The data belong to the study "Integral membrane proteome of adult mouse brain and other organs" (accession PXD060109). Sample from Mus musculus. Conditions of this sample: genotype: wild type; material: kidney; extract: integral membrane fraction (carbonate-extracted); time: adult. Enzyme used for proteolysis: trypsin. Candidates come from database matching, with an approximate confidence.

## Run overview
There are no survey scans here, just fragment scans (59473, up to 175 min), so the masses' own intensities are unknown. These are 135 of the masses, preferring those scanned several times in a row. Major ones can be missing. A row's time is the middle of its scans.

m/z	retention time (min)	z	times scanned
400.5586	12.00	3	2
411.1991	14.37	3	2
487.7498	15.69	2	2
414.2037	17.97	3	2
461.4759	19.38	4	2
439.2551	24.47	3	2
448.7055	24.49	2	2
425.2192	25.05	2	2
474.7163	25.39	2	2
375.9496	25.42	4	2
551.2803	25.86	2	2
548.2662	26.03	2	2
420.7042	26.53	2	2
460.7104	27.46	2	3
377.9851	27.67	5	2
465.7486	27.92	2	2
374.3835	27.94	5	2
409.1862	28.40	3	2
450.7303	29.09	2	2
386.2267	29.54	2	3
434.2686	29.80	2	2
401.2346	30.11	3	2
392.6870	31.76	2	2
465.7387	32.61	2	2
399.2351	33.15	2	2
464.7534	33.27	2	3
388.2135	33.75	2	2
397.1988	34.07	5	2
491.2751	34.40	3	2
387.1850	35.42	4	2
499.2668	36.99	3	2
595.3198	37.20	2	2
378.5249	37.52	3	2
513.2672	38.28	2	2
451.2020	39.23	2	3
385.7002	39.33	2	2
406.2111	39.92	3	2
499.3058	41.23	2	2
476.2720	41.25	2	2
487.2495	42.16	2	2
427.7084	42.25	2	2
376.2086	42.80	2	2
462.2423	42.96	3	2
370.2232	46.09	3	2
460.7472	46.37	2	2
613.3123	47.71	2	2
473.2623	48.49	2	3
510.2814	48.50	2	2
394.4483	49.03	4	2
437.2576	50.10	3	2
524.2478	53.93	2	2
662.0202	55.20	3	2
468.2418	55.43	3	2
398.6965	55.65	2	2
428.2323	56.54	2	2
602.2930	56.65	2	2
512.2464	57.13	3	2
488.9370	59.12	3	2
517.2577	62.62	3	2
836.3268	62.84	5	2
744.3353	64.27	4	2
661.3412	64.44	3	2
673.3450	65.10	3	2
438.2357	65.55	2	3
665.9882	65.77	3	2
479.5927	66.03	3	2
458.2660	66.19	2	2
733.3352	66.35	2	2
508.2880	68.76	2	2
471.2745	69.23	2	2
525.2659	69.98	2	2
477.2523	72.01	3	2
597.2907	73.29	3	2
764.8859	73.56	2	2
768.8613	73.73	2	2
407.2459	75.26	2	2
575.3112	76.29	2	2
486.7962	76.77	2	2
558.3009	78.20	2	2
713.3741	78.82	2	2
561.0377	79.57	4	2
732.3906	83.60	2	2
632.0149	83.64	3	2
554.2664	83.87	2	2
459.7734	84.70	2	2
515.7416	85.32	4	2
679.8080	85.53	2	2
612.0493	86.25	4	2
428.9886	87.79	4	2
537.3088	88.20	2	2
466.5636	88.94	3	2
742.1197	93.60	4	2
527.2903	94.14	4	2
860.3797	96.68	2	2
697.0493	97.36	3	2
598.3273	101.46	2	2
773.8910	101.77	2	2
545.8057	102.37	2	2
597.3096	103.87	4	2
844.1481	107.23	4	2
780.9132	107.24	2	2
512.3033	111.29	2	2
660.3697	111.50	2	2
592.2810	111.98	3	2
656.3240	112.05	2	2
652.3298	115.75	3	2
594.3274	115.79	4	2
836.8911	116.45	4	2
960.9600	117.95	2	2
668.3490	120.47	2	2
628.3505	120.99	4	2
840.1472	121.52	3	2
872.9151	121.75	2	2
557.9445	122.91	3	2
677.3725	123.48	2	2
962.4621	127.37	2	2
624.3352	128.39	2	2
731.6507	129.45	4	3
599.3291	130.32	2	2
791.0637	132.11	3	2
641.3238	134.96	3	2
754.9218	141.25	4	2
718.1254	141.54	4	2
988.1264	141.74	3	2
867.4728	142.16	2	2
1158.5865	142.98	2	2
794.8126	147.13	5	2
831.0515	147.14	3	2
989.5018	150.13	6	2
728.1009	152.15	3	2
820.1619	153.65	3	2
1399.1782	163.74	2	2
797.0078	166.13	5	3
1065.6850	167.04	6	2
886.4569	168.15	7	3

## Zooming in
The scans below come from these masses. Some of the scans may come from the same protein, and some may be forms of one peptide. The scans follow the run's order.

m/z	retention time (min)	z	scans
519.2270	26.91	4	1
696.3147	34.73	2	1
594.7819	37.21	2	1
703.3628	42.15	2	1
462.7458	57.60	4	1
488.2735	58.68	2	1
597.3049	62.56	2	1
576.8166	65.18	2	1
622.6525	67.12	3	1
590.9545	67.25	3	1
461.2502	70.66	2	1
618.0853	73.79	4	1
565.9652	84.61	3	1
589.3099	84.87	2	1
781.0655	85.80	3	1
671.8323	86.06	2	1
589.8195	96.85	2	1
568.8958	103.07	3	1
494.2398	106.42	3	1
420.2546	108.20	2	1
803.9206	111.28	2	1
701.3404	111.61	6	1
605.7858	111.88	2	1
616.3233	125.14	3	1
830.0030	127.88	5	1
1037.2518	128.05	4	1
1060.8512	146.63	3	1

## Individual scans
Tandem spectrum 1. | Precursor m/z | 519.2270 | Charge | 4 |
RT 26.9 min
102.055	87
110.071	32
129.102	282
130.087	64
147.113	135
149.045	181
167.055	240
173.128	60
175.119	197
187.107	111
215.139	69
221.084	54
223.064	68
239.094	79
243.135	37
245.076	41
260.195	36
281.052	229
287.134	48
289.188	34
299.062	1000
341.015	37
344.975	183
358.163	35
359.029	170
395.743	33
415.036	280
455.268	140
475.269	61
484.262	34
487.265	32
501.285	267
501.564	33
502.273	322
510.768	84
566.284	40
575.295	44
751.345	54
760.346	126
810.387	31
Matched peaks: no ion series assigned
Top hit: unassigned

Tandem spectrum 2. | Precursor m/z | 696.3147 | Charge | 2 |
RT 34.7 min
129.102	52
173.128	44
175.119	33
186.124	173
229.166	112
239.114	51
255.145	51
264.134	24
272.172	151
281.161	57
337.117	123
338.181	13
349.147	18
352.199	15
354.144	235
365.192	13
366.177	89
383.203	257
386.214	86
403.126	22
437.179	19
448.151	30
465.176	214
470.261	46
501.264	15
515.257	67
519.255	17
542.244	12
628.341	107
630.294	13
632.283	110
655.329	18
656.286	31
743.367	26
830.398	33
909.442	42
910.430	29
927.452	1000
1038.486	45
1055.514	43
Matched peaks: 175.119 y1, 272.172 y2, 386.214 y3, 515.257 y4, 628.341 y5, 743.367 y6, 830.398 y7, 927.452 y8, 1055.514 y9, 186.124 b2, 337.117 b3, 465.176 b4, 255.145 y2-NH3, 909.442 y8-H2O, 910.430 y8-NH3, 1038.486 y9-NH3, 519.255 y9-H2O²⁺, 448.151 b4-NH3, 437.179 a4, 542.244 internal-PSDIE, 656.286 internal-PSDIEN
Top hit: KGC[+47.9847]QPSDIENPR
Est. probability: 90%
Protein: Integrin beta-1 (Itgb1, P09055)

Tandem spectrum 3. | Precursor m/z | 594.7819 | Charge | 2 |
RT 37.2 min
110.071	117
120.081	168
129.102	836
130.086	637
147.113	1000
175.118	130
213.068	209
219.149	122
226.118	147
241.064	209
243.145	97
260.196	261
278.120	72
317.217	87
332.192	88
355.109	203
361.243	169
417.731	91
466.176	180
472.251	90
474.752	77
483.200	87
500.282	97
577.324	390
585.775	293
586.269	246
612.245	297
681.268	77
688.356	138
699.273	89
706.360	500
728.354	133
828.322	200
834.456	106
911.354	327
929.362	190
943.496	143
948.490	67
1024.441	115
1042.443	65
Matched peaks: 147.113 y1, 260.196 y2, 361.243 y3, 577.324 y5, 706.360 y6, 834.456 y7, 417.731 y7²⁺, 948.490 y8, 474.752 y8²⁺, 241.064 b2, 355.109 b3, 483.200 b4, 612.245 b5, 699.273 b6, 828.322 b7, 929.362 b8, 1042.443 b9, 129.102 y1-H2O, 130.086 y1-NH3, 688.356 y6-H2O, 466.176 b4-NH3, 681.268 b6-H2O, 911.354 b8-H2O, 1024.441 b9-H2O, 213.068 a2, 585.775 precursor-H2O²⁺, 586.269 precursor-NH3²⁺, 243.145 internal-NK
Top hit: C[+39.9949]PNKESETIK
Est. probability: 75%
Protein: Integrin beta-1 (Itgb1, P09055), if the peptide is right

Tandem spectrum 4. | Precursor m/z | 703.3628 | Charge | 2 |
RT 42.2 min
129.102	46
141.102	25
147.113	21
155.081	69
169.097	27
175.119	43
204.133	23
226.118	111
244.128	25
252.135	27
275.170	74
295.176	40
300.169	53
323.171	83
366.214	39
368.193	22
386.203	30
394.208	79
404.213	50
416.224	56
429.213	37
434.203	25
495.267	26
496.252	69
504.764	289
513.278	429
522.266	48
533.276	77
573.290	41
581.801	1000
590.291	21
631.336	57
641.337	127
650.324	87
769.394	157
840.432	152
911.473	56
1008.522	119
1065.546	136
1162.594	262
Matched peaks: 175.119 y1, 416.224 y4, 513.278 y5, 641.337 y6, 769.394 y7, 840.432 y8, 911.473 y9, 1008.522 y10, 504.764 y10²⁺, 1065.546 y11, 533.276 y11²⁺, 1162.594 y12, 581.801 y12²⁺, 631.336 y13²⁺, 244.128 b3, 495.267 y5-H2O, 496.252 y5-NH3, 573.290 y12-NH3²⁺, 226.118 b3-H2O, 323.171 b4-H2O, 141.102 internal-PA-CO, 155.081 internal-PG, 169.097 internal-PA, 252.135 internal-PGP, 368.193 internal-PAAQ, 394.208 internal-PGPAA, 522.266 internal-PGPAAQ
Top hit: GSVPGPAAQQPPGSR
Est. probability: 99%
Protein: Two pore calcium channel protein 1 (Tpcn1, Q9EQJ0)

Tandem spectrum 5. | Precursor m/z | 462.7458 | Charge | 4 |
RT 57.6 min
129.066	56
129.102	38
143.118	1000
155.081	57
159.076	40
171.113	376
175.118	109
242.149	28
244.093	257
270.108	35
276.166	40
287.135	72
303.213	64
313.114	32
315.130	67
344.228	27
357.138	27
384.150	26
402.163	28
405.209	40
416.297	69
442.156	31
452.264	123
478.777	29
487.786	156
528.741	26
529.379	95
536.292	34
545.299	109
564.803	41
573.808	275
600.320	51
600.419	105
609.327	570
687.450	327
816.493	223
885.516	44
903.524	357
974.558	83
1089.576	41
Matched peaks: no ion series assigned
Top hit: no confident match

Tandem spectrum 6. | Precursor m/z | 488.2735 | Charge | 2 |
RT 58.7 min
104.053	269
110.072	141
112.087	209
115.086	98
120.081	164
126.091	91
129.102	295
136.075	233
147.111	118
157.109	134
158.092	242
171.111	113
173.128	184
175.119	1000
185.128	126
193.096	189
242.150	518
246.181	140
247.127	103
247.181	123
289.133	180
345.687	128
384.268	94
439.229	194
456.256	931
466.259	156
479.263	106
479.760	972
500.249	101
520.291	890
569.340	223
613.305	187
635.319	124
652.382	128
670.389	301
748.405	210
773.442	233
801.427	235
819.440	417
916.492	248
Matched peaks: 175.119 y1, 520.291 y4, 635.319 y5, 748.405 y6, 819.440 y7, 456.256 b4, 569.340 b5, 670.389 b6, 801.427 b7, 157.109 y1-H2O, 158.092 y1-NH3, 289.133 y2-NH3, 439.229 b4-NH3, 652.382 b6-H2O, 479.760 precursor-NH3²⁺, 185.128 internal-AL, 104.053 imm(M), 112.087 imm(R-NH3)
Top hit: RALDLTMR
Est. probability: 99%
Protein: Cytochrome b-c1 complex subunit 7 (Uqcrb, Q9D855)

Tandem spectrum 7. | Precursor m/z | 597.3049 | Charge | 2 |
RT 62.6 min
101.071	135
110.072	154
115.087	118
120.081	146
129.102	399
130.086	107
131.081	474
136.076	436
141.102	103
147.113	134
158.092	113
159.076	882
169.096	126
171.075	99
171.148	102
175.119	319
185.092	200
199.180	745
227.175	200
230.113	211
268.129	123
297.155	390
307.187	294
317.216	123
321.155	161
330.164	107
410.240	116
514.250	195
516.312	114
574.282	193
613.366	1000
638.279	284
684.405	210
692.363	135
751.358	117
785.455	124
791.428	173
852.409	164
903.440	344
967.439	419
Matched peaks: 147.113 y1, 638.279 y5, 751.358 y6, 852.409 y7, 967.439 y8, 227.175 b2, 129.102 y1-H2O, 130.086 y1-NH3, 574.282 y5-CH4SO, 903.440 y8-CH4SO, 199.180 a2, 330.164 internal-LDT, 101.071 imm(Q)
Top hit: LLDTLSQM[+15.9949]EK
Est. probability: 99%
Protein: Two pore calcium channel protein 1 (Tpcn1, Q9EQJ0)

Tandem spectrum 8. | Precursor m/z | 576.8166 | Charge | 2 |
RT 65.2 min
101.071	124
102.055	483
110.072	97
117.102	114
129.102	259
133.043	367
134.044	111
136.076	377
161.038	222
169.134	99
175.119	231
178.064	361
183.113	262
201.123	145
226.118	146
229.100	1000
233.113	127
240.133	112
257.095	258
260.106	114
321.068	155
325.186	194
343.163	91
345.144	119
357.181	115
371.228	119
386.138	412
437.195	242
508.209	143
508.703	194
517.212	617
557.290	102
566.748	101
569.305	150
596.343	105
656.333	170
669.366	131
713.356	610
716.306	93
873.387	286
Matched peaks: 134.044 y1, 233.113 y2, 557.290 y5, 371.228 b3, 596.343 b5, 343.163 y3-H2O, 240.133 b2-H2O, 102.055 a1, 101.071 imm(Q)
Top hit: EKLPQPVQVD
Est. probability: 65%
Protein: Integrin beta-1 (Itgb1, P09055), if the peptide is right

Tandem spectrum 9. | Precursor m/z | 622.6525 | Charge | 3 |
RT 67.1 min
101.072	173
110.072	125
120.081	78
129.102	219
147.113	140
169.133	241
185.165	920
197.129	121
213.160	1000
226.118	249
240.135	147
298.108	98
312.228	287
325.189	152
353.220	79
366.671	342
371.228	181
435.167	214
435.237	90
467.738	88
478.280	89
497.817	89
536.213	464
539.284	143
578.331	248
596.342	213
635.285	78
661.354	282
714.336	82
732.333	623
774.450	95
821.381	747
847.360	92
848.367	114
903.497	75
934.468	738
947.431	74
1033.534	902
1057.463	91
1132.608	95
Matched peaks: 147.113 y1, 298.108 y2, 435.167 y3, 536.213 y4, 635.285 y5, 732.333 y6, 366.671 y6²⁺, 847.360 y7, 371.228 b3, 596.342 b5, 129.102 y1-H2O, 1057.463 y9-NH3, 240.135 b2-H2O, 353.220 b3-H2O, 578.331 b5-H2O, 774.450 b7-H2O, 903.497 b8-NH3, 325.189 internal-QPV, 435.237 internal-PVTH, 539.284 internal-PVQVD, 101.072 imm(Q), 110.072 imm(H)
Top hit: EKLPQPVQVDPVTHC[+47.9847]K
Est. probability: 90%
Protein: Integrin beta-1 (Itgb1, P09055)

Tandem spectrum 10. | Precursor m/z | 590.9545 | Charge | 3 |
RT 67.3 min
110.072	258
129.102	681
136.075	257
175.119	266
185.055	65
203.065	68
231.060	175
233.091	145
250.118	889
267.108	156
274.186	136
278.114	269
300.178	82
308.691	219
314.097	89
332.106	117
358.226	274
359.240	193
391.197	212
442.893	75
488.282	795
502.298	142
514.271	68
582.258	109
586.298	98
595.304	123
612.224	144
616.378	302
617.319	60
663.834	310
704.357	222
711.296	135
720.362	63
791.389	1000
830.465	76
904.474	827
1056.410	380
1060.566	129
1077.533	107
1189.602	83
Matched peaks: 175.119 y1, 359.240 y3, 488.282 y4, 616.378 y5, 308.691 y5²⁺, 358.226 y6²⁺, 830.465 y7, 1060.566 y9, 1189.602 y10, 595.304 y10²⁺, 663.834 y11²⁺, 514.271 y13³⁺, 231.060 b2, 332.106 b3, 582.258 b5, 711.296 b6, 1056.410 b9, 300.178 y5-NH3²⁺, 586.298 y10-H2O²⁺, 314.097 b3-H2O, 203.065 a2, 267.108 internal-HE, 110.072 imm(H)
Top hit: DDTLHETEDVKEAIR
Est. probability: 99%
Protein: Cytochrome b-c1 complex subunit 7 (Uqcrb, Q9D855)

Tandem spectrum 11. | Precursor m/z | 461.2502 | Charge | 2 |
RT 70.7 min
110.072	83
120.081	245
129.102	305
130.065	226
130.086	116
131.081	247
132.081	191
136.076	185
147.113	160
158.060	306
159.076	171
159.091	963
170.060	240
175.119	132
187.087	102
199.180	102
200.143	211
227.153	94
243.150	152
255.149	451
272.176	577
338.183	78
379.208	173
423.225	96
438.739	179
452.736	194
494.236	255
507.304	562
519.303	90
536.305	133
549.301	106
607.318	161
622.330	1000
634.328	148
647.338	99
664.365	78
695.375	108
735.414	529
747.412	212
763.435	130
Matched peaks: 147.113 y1, 507.304 y4, 622.330 y5, 735.414 y6, 129.102 y1-H2O, 130.086 y1-NH3, 272.176 a2, 452.736 precursor-NH3²⁺, 120.081 imm(F), 159.091 imm(W)
Top hit: WLDGFRK
Est. probability: 99%
Protein: Cytochrome b-c1 complex subunit 7 (Uqcrb, Q9D855)

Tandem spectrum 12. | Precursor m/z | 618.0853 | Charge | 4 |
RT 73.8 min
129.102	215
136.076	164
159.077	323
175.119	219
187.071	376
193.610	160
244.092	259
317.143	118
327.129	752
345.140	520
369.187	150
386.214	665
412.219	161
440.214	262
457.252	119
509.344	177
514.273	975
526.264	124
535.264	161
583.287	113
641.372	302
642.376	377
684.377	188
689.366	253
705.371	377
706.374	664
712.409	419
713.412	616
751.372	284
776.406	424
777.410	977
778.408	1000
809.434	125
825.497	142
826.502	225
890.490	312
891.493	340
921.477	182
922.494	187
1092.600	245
Matched peaks: 175.119 y1, 386.214 y4, 193.610 y4²⁺, 457.252 y5, 514.273 y6, 684.377 y8, 689.366 y16²⁺, 509.344 b5, 1092.600 b12, 809.434 b18²⁺, 369.187 y4-NH3, 244.092 internal-DGA, 327.129 internal-GPDG, 526.264 internal-PAKGDG
Top hit: KGPLIVSGPDGAPAKGDGPAGLGAPGGR
Est. probability: 90%
Protein: Sodium- and chloride-dependent creatine transporter 1 (Slc6a8, Q8VBW1)

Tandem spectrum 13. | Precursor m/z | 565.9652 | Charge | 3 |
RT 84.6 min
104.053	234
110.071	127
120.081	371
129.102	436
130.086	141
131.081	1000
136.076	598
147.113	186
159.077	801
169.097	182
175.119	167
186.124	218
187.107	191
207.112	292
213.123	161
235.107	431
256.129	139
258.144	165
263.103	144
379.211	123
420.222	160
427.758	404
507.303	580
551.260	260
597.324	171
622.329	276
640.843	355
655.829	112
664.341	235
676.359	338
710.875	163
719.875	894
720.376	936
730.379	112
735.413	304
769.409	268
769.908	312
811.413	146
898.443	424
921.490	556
Against scan 11, the neutral mass is about 774.39 Da heavier. The peaks in common include that scan's y1, y4, y5 and y6.
Matched peaks: 147.113 y1, 507.303 y4, 622.329 y5, 735.413 y6, 921.490 y7, 597.324 y9²⁺, 640.843 y10²⁺, 676.359 y11²⁺, 719.875 y12²⁺, 769.409 y13²⁺, 159.077 b2, 258.144 b3, 129.102 y1-H2O, 130.086 y1-NH3, 710.875 y12-H2O²⁺, 131.081 a2, 169.097 internal-VS-H2O, 187.107 internal-VS, 120.081 imm(F), 720.376 y12²⁺+i, 769.908 y13²⁺+i
Top hit: SAVSASSK[+57.0215]WLDGFRK
Est. probability: 75%
Protein: Cytochrome b-c1 complex subunit 7 (Uqcrb, Q9D855), if the peptide is right

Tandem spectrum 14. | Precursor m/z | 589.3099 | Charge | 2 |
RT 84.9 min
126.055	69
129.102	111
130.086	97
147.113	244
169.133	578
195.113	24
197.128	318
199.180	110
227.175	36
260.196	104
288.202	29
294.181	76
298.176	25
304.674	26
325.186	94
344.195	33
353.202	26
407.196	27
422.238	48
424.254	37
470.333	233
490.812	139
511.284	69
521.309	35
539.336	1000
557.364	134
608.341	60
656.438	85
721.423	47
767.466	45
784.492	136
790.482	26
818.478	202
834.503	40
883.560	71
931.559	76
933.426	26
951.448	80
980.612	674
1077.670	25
Compared with scan 7, this peptide measures about 15.99 Da lighter. Shared peaks include scan 7's b2 and y1. Moved by the same mass: that scan's y8 to 951.448.
Matched peaks: 147.113 y1, 407.196 y3, 951.448 y8, 227.175 b2, 129.102 y1-H2O, 130.086 y1-NH3, 933.426 y8-H2O, 199.180 a2
Top hit: LLDTLSQMEK
Est. probability: 90%
Protein: Two pore calcium channel protein 1 (Tpcn1, Q9EQJ0)
Probably co-isolated: VPPVQVSPLIK, 2+, precursor 588.87. Ions: 197.128 b2, 260.196 y2, 294.181 b3, 470.333 y4, 521.309 b5, 557.364 y5, 656.438 y6, 784.492 y7, 883.560 y8, 980.612 y9, 1077.670 y10

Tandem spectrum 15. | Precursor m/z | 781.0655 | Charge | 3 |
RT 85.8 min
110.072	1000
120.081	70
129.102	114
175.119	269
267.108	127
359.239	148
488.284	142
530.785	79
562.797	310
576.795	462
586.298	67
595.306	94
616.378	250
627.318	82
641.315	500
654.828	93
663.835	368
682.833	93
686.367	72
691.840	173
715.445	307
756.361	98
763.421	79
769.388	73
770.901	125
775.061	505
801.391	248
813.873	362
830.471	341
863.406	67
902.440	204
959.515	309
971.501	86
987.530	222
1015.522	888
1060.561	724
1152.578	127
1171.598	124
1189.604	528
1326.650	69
Relative to scan 10, the neutral mass is about 570.33 Da heavier. Recurring here: that scan's y3, y4, y5, y7, y9, y10, y10²⁺ and y11²⁺. Shifted by that mass: that scan's b2 to 801.391 (b7 here), b3 to 902.440 (b8 here), b5 to 1152.578 (b10 here).
Matched peaks: 175.119 y1, 359.239 y3, 488.284 y4, 616.378 y5, 715.445 y6, 830.471 y7, 959.515 y8, 1060.561 y9, 530.785 y9²⁺, 1189.604 y10, 595.306 y10²⁺, 663.835 y11²⁺, 770.901 y13²⁺, 686.367 b6, 801.391 b7, 902.440 b8, 1015.522 b9, 1152.578 b10, 576.795 b10²⁺, 641.315 b11²⁺, 691.840 b12²⁺, 756.361 b13²⁺, 813.873 b14²⁺, 863.406 b15²⁺, 1171.598 y10-H2O, 586.298 y10-H2O²⁺, 654.828 y11-H2O²⁺, 682.833 b12-H2O²⁺, 987.530 a9, 775.061 precursor-H2O³⁺, 267.108 internal-HE, 110.072 imm(H)
Top hit: LGLMRDDTLHETEDVKEAIR
Est. probability: 99%
Protein: Cytochrome b-c1 complex subunit 7 (Uqcrb, Q9D855)

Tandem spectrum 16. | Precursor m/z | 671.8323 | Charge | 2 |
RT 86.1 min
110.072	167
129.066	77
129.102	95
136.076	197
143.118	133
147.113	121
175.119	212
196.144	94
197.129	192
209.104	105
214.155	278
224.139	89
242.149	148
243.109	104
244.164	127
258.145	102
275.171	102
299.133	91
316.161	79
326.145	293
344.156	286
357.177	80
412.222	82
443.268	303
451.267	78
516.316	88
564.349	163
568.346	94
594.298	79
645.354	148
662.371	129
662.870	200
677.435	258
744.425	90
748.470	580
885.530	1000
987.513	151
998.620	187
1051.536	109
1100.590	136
Matched peaks: 175.119 y1, 1051.536 y9, 136.076 imm(Y)
Top hit: YQQNSMVFLGR
Est. probability: 60%
Protein: Two pore calcium channel protein 1 (Tpcn1, Q9EQJ0), if the peptide is right
Probably co-isolated: AGNTIHAILLYR, 2+, precursor 671.38. Ions: 129.066 b2, 243.109 b3, 344.156 b4, 451.267 y3, 564.349 y4, 594.298 b6, 677.435 y5, 748.470 y6, 885.530 y7, 998.620 y8

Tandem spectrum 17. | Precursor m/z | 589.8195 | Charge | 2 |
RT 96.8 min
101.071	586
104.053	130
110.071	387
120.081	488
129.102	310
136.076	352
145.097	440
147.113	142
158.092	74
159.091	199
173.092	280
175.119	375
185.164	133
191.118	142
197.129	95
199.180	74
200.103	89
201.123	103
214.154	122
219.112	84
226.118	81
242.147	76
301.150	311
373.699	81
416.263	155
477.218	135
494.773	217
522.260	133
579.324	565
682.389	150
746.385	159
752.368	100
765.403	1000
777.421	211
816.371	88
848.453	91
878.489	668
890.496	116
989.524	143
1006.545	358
Matched peaks: 175.119 y1, 416.263 y3, 579.324 y4, 765.403 y5, 878.489 y6, 1006.545 y7, 173.092 b2, 301.150 b3, 158.092 y1-NH3, 989.524 y7-NH3, 145.097 a2, 200.103 internal-AQ, 101.071 imm(Q), 136.076 imm(Y), 159.091 imm(W)
Top hit: TAQLWYQLR
Est. probability: 99%
Protein: Sushi domain-containing protein 3 (Susd3, Q9D176)

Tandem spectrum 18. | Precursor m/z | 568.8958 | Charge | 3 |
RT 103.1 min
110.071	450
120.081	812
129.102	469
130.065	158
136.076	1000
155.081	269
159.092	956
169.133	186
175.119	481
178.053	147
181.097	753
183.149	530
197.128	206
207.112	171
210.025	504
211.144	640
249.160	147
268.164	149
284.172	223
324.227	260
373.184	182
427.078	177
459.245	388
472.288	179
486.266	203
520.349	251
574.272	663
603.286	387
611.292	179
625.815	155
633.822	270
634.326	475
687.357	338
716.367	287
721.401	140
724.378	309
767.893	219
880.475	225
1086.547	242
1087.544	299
Matched peaks: no ion series assigned
Top hit: no confident match

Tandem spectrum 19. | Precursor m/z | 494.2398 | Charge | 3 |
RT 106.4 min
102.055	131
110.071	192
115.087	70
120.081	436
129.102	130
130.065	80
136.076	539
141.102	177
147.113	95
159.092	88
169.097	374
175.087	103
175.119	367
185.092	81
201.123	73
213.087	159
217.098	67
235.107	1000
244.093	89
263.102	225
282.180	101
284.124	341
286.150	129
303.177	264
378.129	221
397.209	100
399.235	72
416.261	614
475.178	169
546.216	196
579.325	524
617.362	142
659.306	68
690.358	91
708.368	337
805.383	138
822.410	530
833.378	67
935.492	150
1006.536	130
Matched peaks: 175.119 y1, 303.177 y2, 416.261 y3, 579.325 y4, 708.368 y5, 822.410 y6, 935.492 y7, 1006.536 y8, 263.102 b2, 378.129 b3, 475.178 b4, 546.216 b5, 659.306 b6, 286.150 y2-NH3, 399.235 y3-NH3, 690.358 y5-H2O, 805.383 y6-NH3, 235.107 a2, 141.102 internal-PA-CO, 169.097 internal-PA, 185.092 internal-DP-CO, 213.087 internal-DP, 244.093 internal-NE, 282.180 internal-PAI, 284.124 internal-DPA, 397.209 internal-DPAI, 102.055 imm(E), 120.081 imm(F), 136.076 imm(Y)
Top hit: DFDPAINEYLQR
Est. probability: 99%
Protein: Fructose-1,6-bisphosphatase 1 (Fbp1, Q9QXD6)

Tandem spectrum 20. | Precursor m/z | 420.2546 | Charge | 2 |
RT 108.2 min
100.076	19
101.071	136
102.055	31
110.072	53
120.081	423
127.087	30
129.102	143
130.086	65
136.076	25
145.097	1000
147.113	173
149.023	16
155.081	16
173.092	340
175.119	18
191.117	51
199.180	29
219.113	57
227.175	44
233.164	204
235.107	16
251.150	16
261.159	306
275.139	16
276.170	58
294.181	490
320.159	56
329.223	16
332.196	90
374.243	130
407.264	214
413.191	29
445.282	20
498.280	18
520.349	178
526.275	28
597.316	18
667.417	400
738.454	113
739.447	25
Matched peaks: 147.113 y1, 294.181 y2, 407.264 y3, 520.349 y4, 667.417 y5, 738.454 y6, 173.092 b2, 320.159 b3, 129.102 y1-H2O, 130.086 y1-NH3, 276.170 y2-H2O, 155.081 b2-H2O, 145.097 a2, 191.117 internal-AF-CO, 199.180 internal-LI-CO, 219.113 internal-AF, 227.175 internal-LI, 233.164 internal-FL-CO, 261.159 internal-FL, 332.196 internal-AFL, 374.243 internal-FLI, 445.282 internal-AFLI, 120.081 imm(F)
Top hit: TAFLIFK
Est. probability: 99%
Protein: Two pore calcium channel protein 1 (Tpcn1, Q9EQJ0)

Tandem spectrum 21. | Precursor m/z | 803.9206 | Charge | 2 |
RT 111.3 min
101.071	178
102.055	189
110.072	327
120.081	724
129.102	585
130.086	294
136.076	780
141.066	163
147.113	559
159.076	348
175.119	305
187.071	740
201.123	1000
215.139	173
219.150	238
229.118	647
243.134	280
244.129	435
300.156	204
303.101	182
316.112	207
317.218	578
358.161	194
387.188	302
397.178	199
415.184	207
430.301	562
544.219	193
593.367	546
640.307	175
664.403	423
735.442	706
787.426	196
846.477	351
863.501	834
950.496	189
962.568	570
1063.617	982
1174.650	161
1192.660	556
Matched peaks: 147.113 y1, 317.218 y3, 430.301 y4, 593.367 y5, 664.403 y6, 735.442 y7, 863.501 y8, 962.568 y9, 1063.617 y10, 1192.660 y11, 187.071 b2, 415.184 b4, 129.102 y1-H2O, 130.086 y1-NH3, 846.477 y8-NH3, 1174.650 y11-H2O, 159.076 a2, 387.188 a4, 201.123 internal-TV, 215.139 internal-LE-CO, 229.118 internal-DL, 243.134 internal-LE, 358.161 internal-EDL, 101.071 imm(Q), 102.055 imm(E), 136.076 imm(Y)
Top hit: GEDLETVQAAYLGLK
Est. probability: 99%
Protein: Sushi domain-containing protein 3 (Susd3, Q9D176)

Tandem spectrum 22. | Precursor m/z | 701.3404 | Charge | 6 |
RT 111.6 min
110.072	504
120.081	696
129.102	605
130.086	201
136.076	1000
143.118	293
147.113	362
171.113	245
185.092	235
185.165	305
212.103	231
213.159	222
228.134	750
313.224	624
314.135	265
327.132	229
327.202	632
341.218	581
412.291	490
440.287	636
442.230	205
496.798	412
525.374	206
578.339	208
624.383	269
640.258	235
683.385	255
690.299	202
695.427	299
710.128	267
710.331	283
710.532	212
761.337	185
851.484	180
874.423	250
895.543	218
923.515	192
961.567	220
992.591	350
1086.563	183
Matched peaks: no ion series assigned
Top hit: no confident match

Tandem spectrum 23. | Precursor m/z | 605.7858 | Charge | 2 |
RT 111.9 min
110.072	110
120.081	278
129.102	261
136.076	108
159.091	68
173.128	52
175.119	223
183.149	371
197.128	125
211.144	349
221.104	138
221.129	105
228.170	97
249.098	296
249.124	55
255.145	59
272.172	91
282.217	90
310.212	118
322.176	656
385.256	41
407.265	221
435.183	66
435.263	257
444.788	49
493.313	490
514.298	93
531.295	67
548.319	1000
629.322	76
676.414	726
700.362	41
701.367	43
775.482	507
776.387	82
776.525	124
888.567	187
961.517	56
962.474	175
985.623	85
Matched peaks: 175.119 y1, 272.172 y2, 385.256 y3, 514.298 y4, 629.322 y5, 776.387 y6, 962.474 y7, 249.098 b2, 255.145 y2-NH3, 221.104 a2, 110.072 imm(H), 120.081 imm(F), 159.091 imm(W)
Top hit: [-17.0265]-QHWFDELPR
Est. probability: 99%
Protein: Two pore calcium channel protein 1 (Tpcn1, Q9EQJ0)

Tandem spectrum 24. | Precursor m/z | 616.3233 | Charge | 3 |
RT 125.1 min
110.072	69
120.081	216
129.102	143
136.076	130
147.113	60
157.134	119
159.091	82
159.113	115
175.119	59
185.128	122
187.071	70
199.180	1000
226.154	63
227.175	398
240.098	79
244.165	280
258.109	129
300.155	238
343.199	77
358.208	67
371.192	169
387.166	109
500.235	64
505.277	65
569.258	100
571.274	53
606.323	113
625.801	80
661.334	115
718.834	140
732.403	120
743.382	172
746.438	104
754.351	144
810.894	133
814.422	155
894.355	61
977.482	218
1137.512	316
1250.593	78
Matched peaks: 147.113 y1, 244.165 y2, 358.208 y3, 505.277 y4, 606.323 y5, 743.382 y6, 814.422 y7, 977.482 y8, 1137.512 y9, 569.258 y9²⁺, 1250.593 y10, 625.801 y10²⁺, 718.834 y12²⁺, 754.351 y13²⁺, 810.894 y14²⁺, 227.175 b2, 129.102 y1-H2O, 226.154 y2-H2O, 199.180 a2, 157.134 internal-LA-CO, 185.128 internal-LA, 187.071 internal-AD, 258.109 internal-ADA, 300.155 internal-LAD, 371.192 internal-LADA, 110.072 imm(H), 120.081 imm(F), 136.076 imm(Y)
Top hit: LILADALC[+57.0215]YAHTFNPK
Est. probability: 99%
Protein: Cytosol aminopeptidase (Lap3, Q9CPY7)

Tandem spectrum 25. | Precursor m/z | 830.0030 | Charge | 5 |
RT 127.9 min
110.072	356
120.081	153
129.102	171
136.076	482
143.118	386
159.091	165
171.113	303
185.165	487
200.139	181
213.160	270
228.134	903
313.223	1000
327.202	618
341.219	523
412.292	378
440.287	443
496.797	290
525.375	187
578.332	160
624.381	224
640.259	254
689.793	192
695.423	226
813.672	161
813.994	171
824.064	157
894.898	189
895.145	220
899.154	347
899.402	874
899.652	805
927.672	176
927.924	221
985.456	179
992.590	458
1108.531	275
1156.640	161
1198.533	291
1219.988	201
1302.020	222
Matched peaks: 624.381 y5, 695.423 y6, 992.590 y9, 496.797 y9²⁺, 578.332 y10²⁺, 1108.531 y18²⁺, 1198.533 y30³⁺, 171.113 b2, 228.134 b3, 341.219 b4, 440.287 b5, 129.102 y1-H2O, 143.118 a2, 200.139 a3, 313.223 a4, 412.292 a5, 185.165 internal-IV-CO, 213.160 internal-IV, 327.202 internal-GGIV, 110.072 imm(H), 136.076 imm(Y)
Top hit: LGGIVLPNDGQC[+57.0215]HLENNVYTMSHYYDYPSIAHLVQK
Est. probability: 90%
Protein: Integrin beta-1 (Itgb1, P09055)

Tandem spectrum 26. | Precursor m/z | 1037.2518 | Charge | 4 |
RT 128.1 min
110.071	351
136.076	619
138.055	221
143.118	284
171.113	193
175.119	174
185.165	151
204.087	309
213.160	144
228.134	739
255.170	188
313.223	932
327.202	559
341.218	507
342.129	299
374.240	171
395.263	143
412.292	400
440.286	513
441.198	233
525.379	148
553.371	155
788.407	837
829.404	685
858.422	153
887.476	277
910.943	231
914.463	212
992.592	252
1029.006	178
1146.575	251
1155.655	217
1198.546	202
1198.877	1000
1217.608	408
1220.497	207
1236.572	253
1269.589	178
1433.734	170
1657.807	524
Same neutral mass as scan 25, in a different charge state and at about the same time. Shared peaks include that scan's b2, b3, b4, b5, y9 and y30³⁺.
Matched peaks: 374.240 y3, 992.592 y9, 1155.655 y10, 1433.734 y12, 1198.546 y30³⁺, 171.113 b2, 228.134 b3, 341.218 b4, 440.286 b5, 553.371 b6, 143.118 a2, 313.223 a4, 412.292 a5, 525.379 a6, 327.202 internal-GGIV, 110.071 imm(H), 136.076 imm(Y)
Top hit: LGGIVLPNDGQC[+57.0215]HLENNVYTMSHYYDYPSIAHLVQK
Est. probability: 90%
Protein: Integrin beta-1 (Itgb1, P09055)

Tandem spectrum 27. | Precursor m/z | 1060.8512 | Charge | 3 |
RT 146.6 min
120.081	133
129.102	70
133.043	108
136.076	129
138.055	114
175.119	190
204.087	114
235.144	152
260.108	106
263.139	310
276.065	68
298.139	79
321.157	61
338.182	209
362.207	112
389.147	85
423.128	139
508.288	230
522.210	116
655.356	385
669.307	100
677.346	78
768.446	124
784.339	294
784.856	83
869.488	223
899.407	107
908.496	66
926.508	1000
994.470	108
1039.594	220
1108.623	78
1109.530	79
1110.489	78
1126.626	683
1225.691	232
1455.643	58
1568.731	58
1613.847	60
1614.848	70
Matched peaks: 175.119 y1, 338.182 y2, 508.288 y4, 655.356 y5, 768.446 y6, 869.488 y7, 926.508 y8, 1039.594 y9, 1126.626 y10, 1225.691 y11, 1613.847 y14, 263.139 b2, 362.207 b3, 669.307 b5, 784.339 b6, 994.470 b8, 321.157 y2-NH3, 908.496 y8-H2O, 1108.623 y10-H2O, 235.144 a2, 260.108 internal-VC[+57.0215], 276.065 internal-DC[+57.0215], 389.147 internal-IDC[+57.0215], 120.081 imm(F), 133.043 imm(C(cam)), 136.076 imm(Y), 1614.848 y14+i
Top hit: YVVC[+57.0215]FDPLDGSSNIDC[+57.0215]LVSIGTIFGIYR
Est. probability: 99%
Protein: Fructose-1,6-bisphosphatase 1 (Fbp1, Q9QXD6)

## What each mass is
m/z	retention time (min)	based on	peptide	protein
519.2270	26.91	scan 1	not assigned	-
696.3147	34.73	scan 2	KGC[+47.9847]QPSDIENPR	Itgb1
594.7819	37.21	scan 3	C[+39.9949]PNKESETIK (uncertain)	Itgb1, if the peptide is right
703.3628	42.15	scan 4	GSVPGPAAQQPPGSR	Tpcn1
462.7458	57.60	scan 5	not assigned	-
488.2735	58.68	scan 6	RALDLTMR	Uqcrb
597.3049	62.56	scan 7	LLDTLSQM[+15.9949]EK	Tpcn1
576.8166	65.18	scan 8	EKLPQPVQVD (uncertain)	Itgb1, if the peptide is right
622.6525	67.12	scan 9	EKLPQPVQVDPVTHC[+47.9847]K	Itgb1
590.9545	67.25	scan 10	DDTLHETEDVKEAIR	Uqcrb
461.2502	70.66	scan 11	WLDGFRK	Uqcrb
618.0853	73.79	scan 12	KGPLIVSGPDGAPAKGDGPAGLGAPGGR	Slc6a8
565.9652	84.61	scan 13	SAVSASSK[+57.0215]WLDGFRK (uncertain)	Uqcrb, if the peptide is right
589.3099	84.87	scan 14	LLDTLSQMEK	Tpcn1
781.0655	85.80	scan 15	LGLMRDDTLHETEDVKEAIR	Uqcrb
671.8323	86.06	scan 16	YQQNSMVFLGR (uncertain)	Tpcn1, if the peptide is right
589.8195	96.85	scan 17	TAQLWYQLR	Susd3
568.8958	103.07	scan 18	not assigned	-
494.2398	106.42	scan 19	DFDPAINEYLQR	Fbp1
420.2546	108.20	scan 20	TAFLIFK	Tpcn1
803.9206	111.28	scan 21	GEDLETVQAAYLGLK	Susd3
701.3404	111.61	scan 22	not assigned	-
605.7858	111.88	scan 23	[-17.0265]-QHWFDELPR	Tpcn1
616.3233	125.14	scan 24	LILADALC[+57.0215]YAHTFNPK	Lap3
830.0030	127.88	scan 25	LGGIVLPNDGQC[+57.0215]HLENNVYTMSHYYDYPSIAHLVQK	Itgb1
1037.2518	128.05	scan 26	LGGIVLPNDGQC[+57.0215]HLENNVYTMSHYYDYPSIAHLVQK	Itgb1
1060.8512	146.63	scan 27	YVVC[+57.0215]FDPLDGSSNIDC[+57.0215]LVSIGTIFGIYR	Fbp1

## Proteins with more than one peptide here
- Scans 2, 9, 25 and 26: 3 peptides of Integrin beta-1 (Itgb1, P09055). These scans cover residues 73-84, 290-325 and 677-692 of its 798 residues. Scans 3 and 8 may belong here too.
- Scans 4, 7, 14, 20 and 23: 4 peptides of Two pore calcium channel protein 1 (Tpcn1, Q9EQJ0). These scans cover residues 418-433, 741-750 and 796-810 of its 817 residues. Scan 16 may belong here too.
- Scans 6, 10, 11 and 15: 4 peptides of Cytochrome b-c1 complex subunit 7 (Uqcrb, Q9D855). These scans cover residues 13-19, 30-49 and 65-72 of its 111 residues. Scan 13 may belong here too.
- Scans 17 and 21: 2 peptides of Sushi domain-containing protein 3 (Susd3, Q9D176). These scans cover residues 143-166 of its 269 residues.
- Scans 19 and 27: 2 peptides of Fructose-1,6-bisphosphatase 1 (Fbp1, Q9QXD6). These scans cover residues 114-141 and 219-230 of its 338 residues.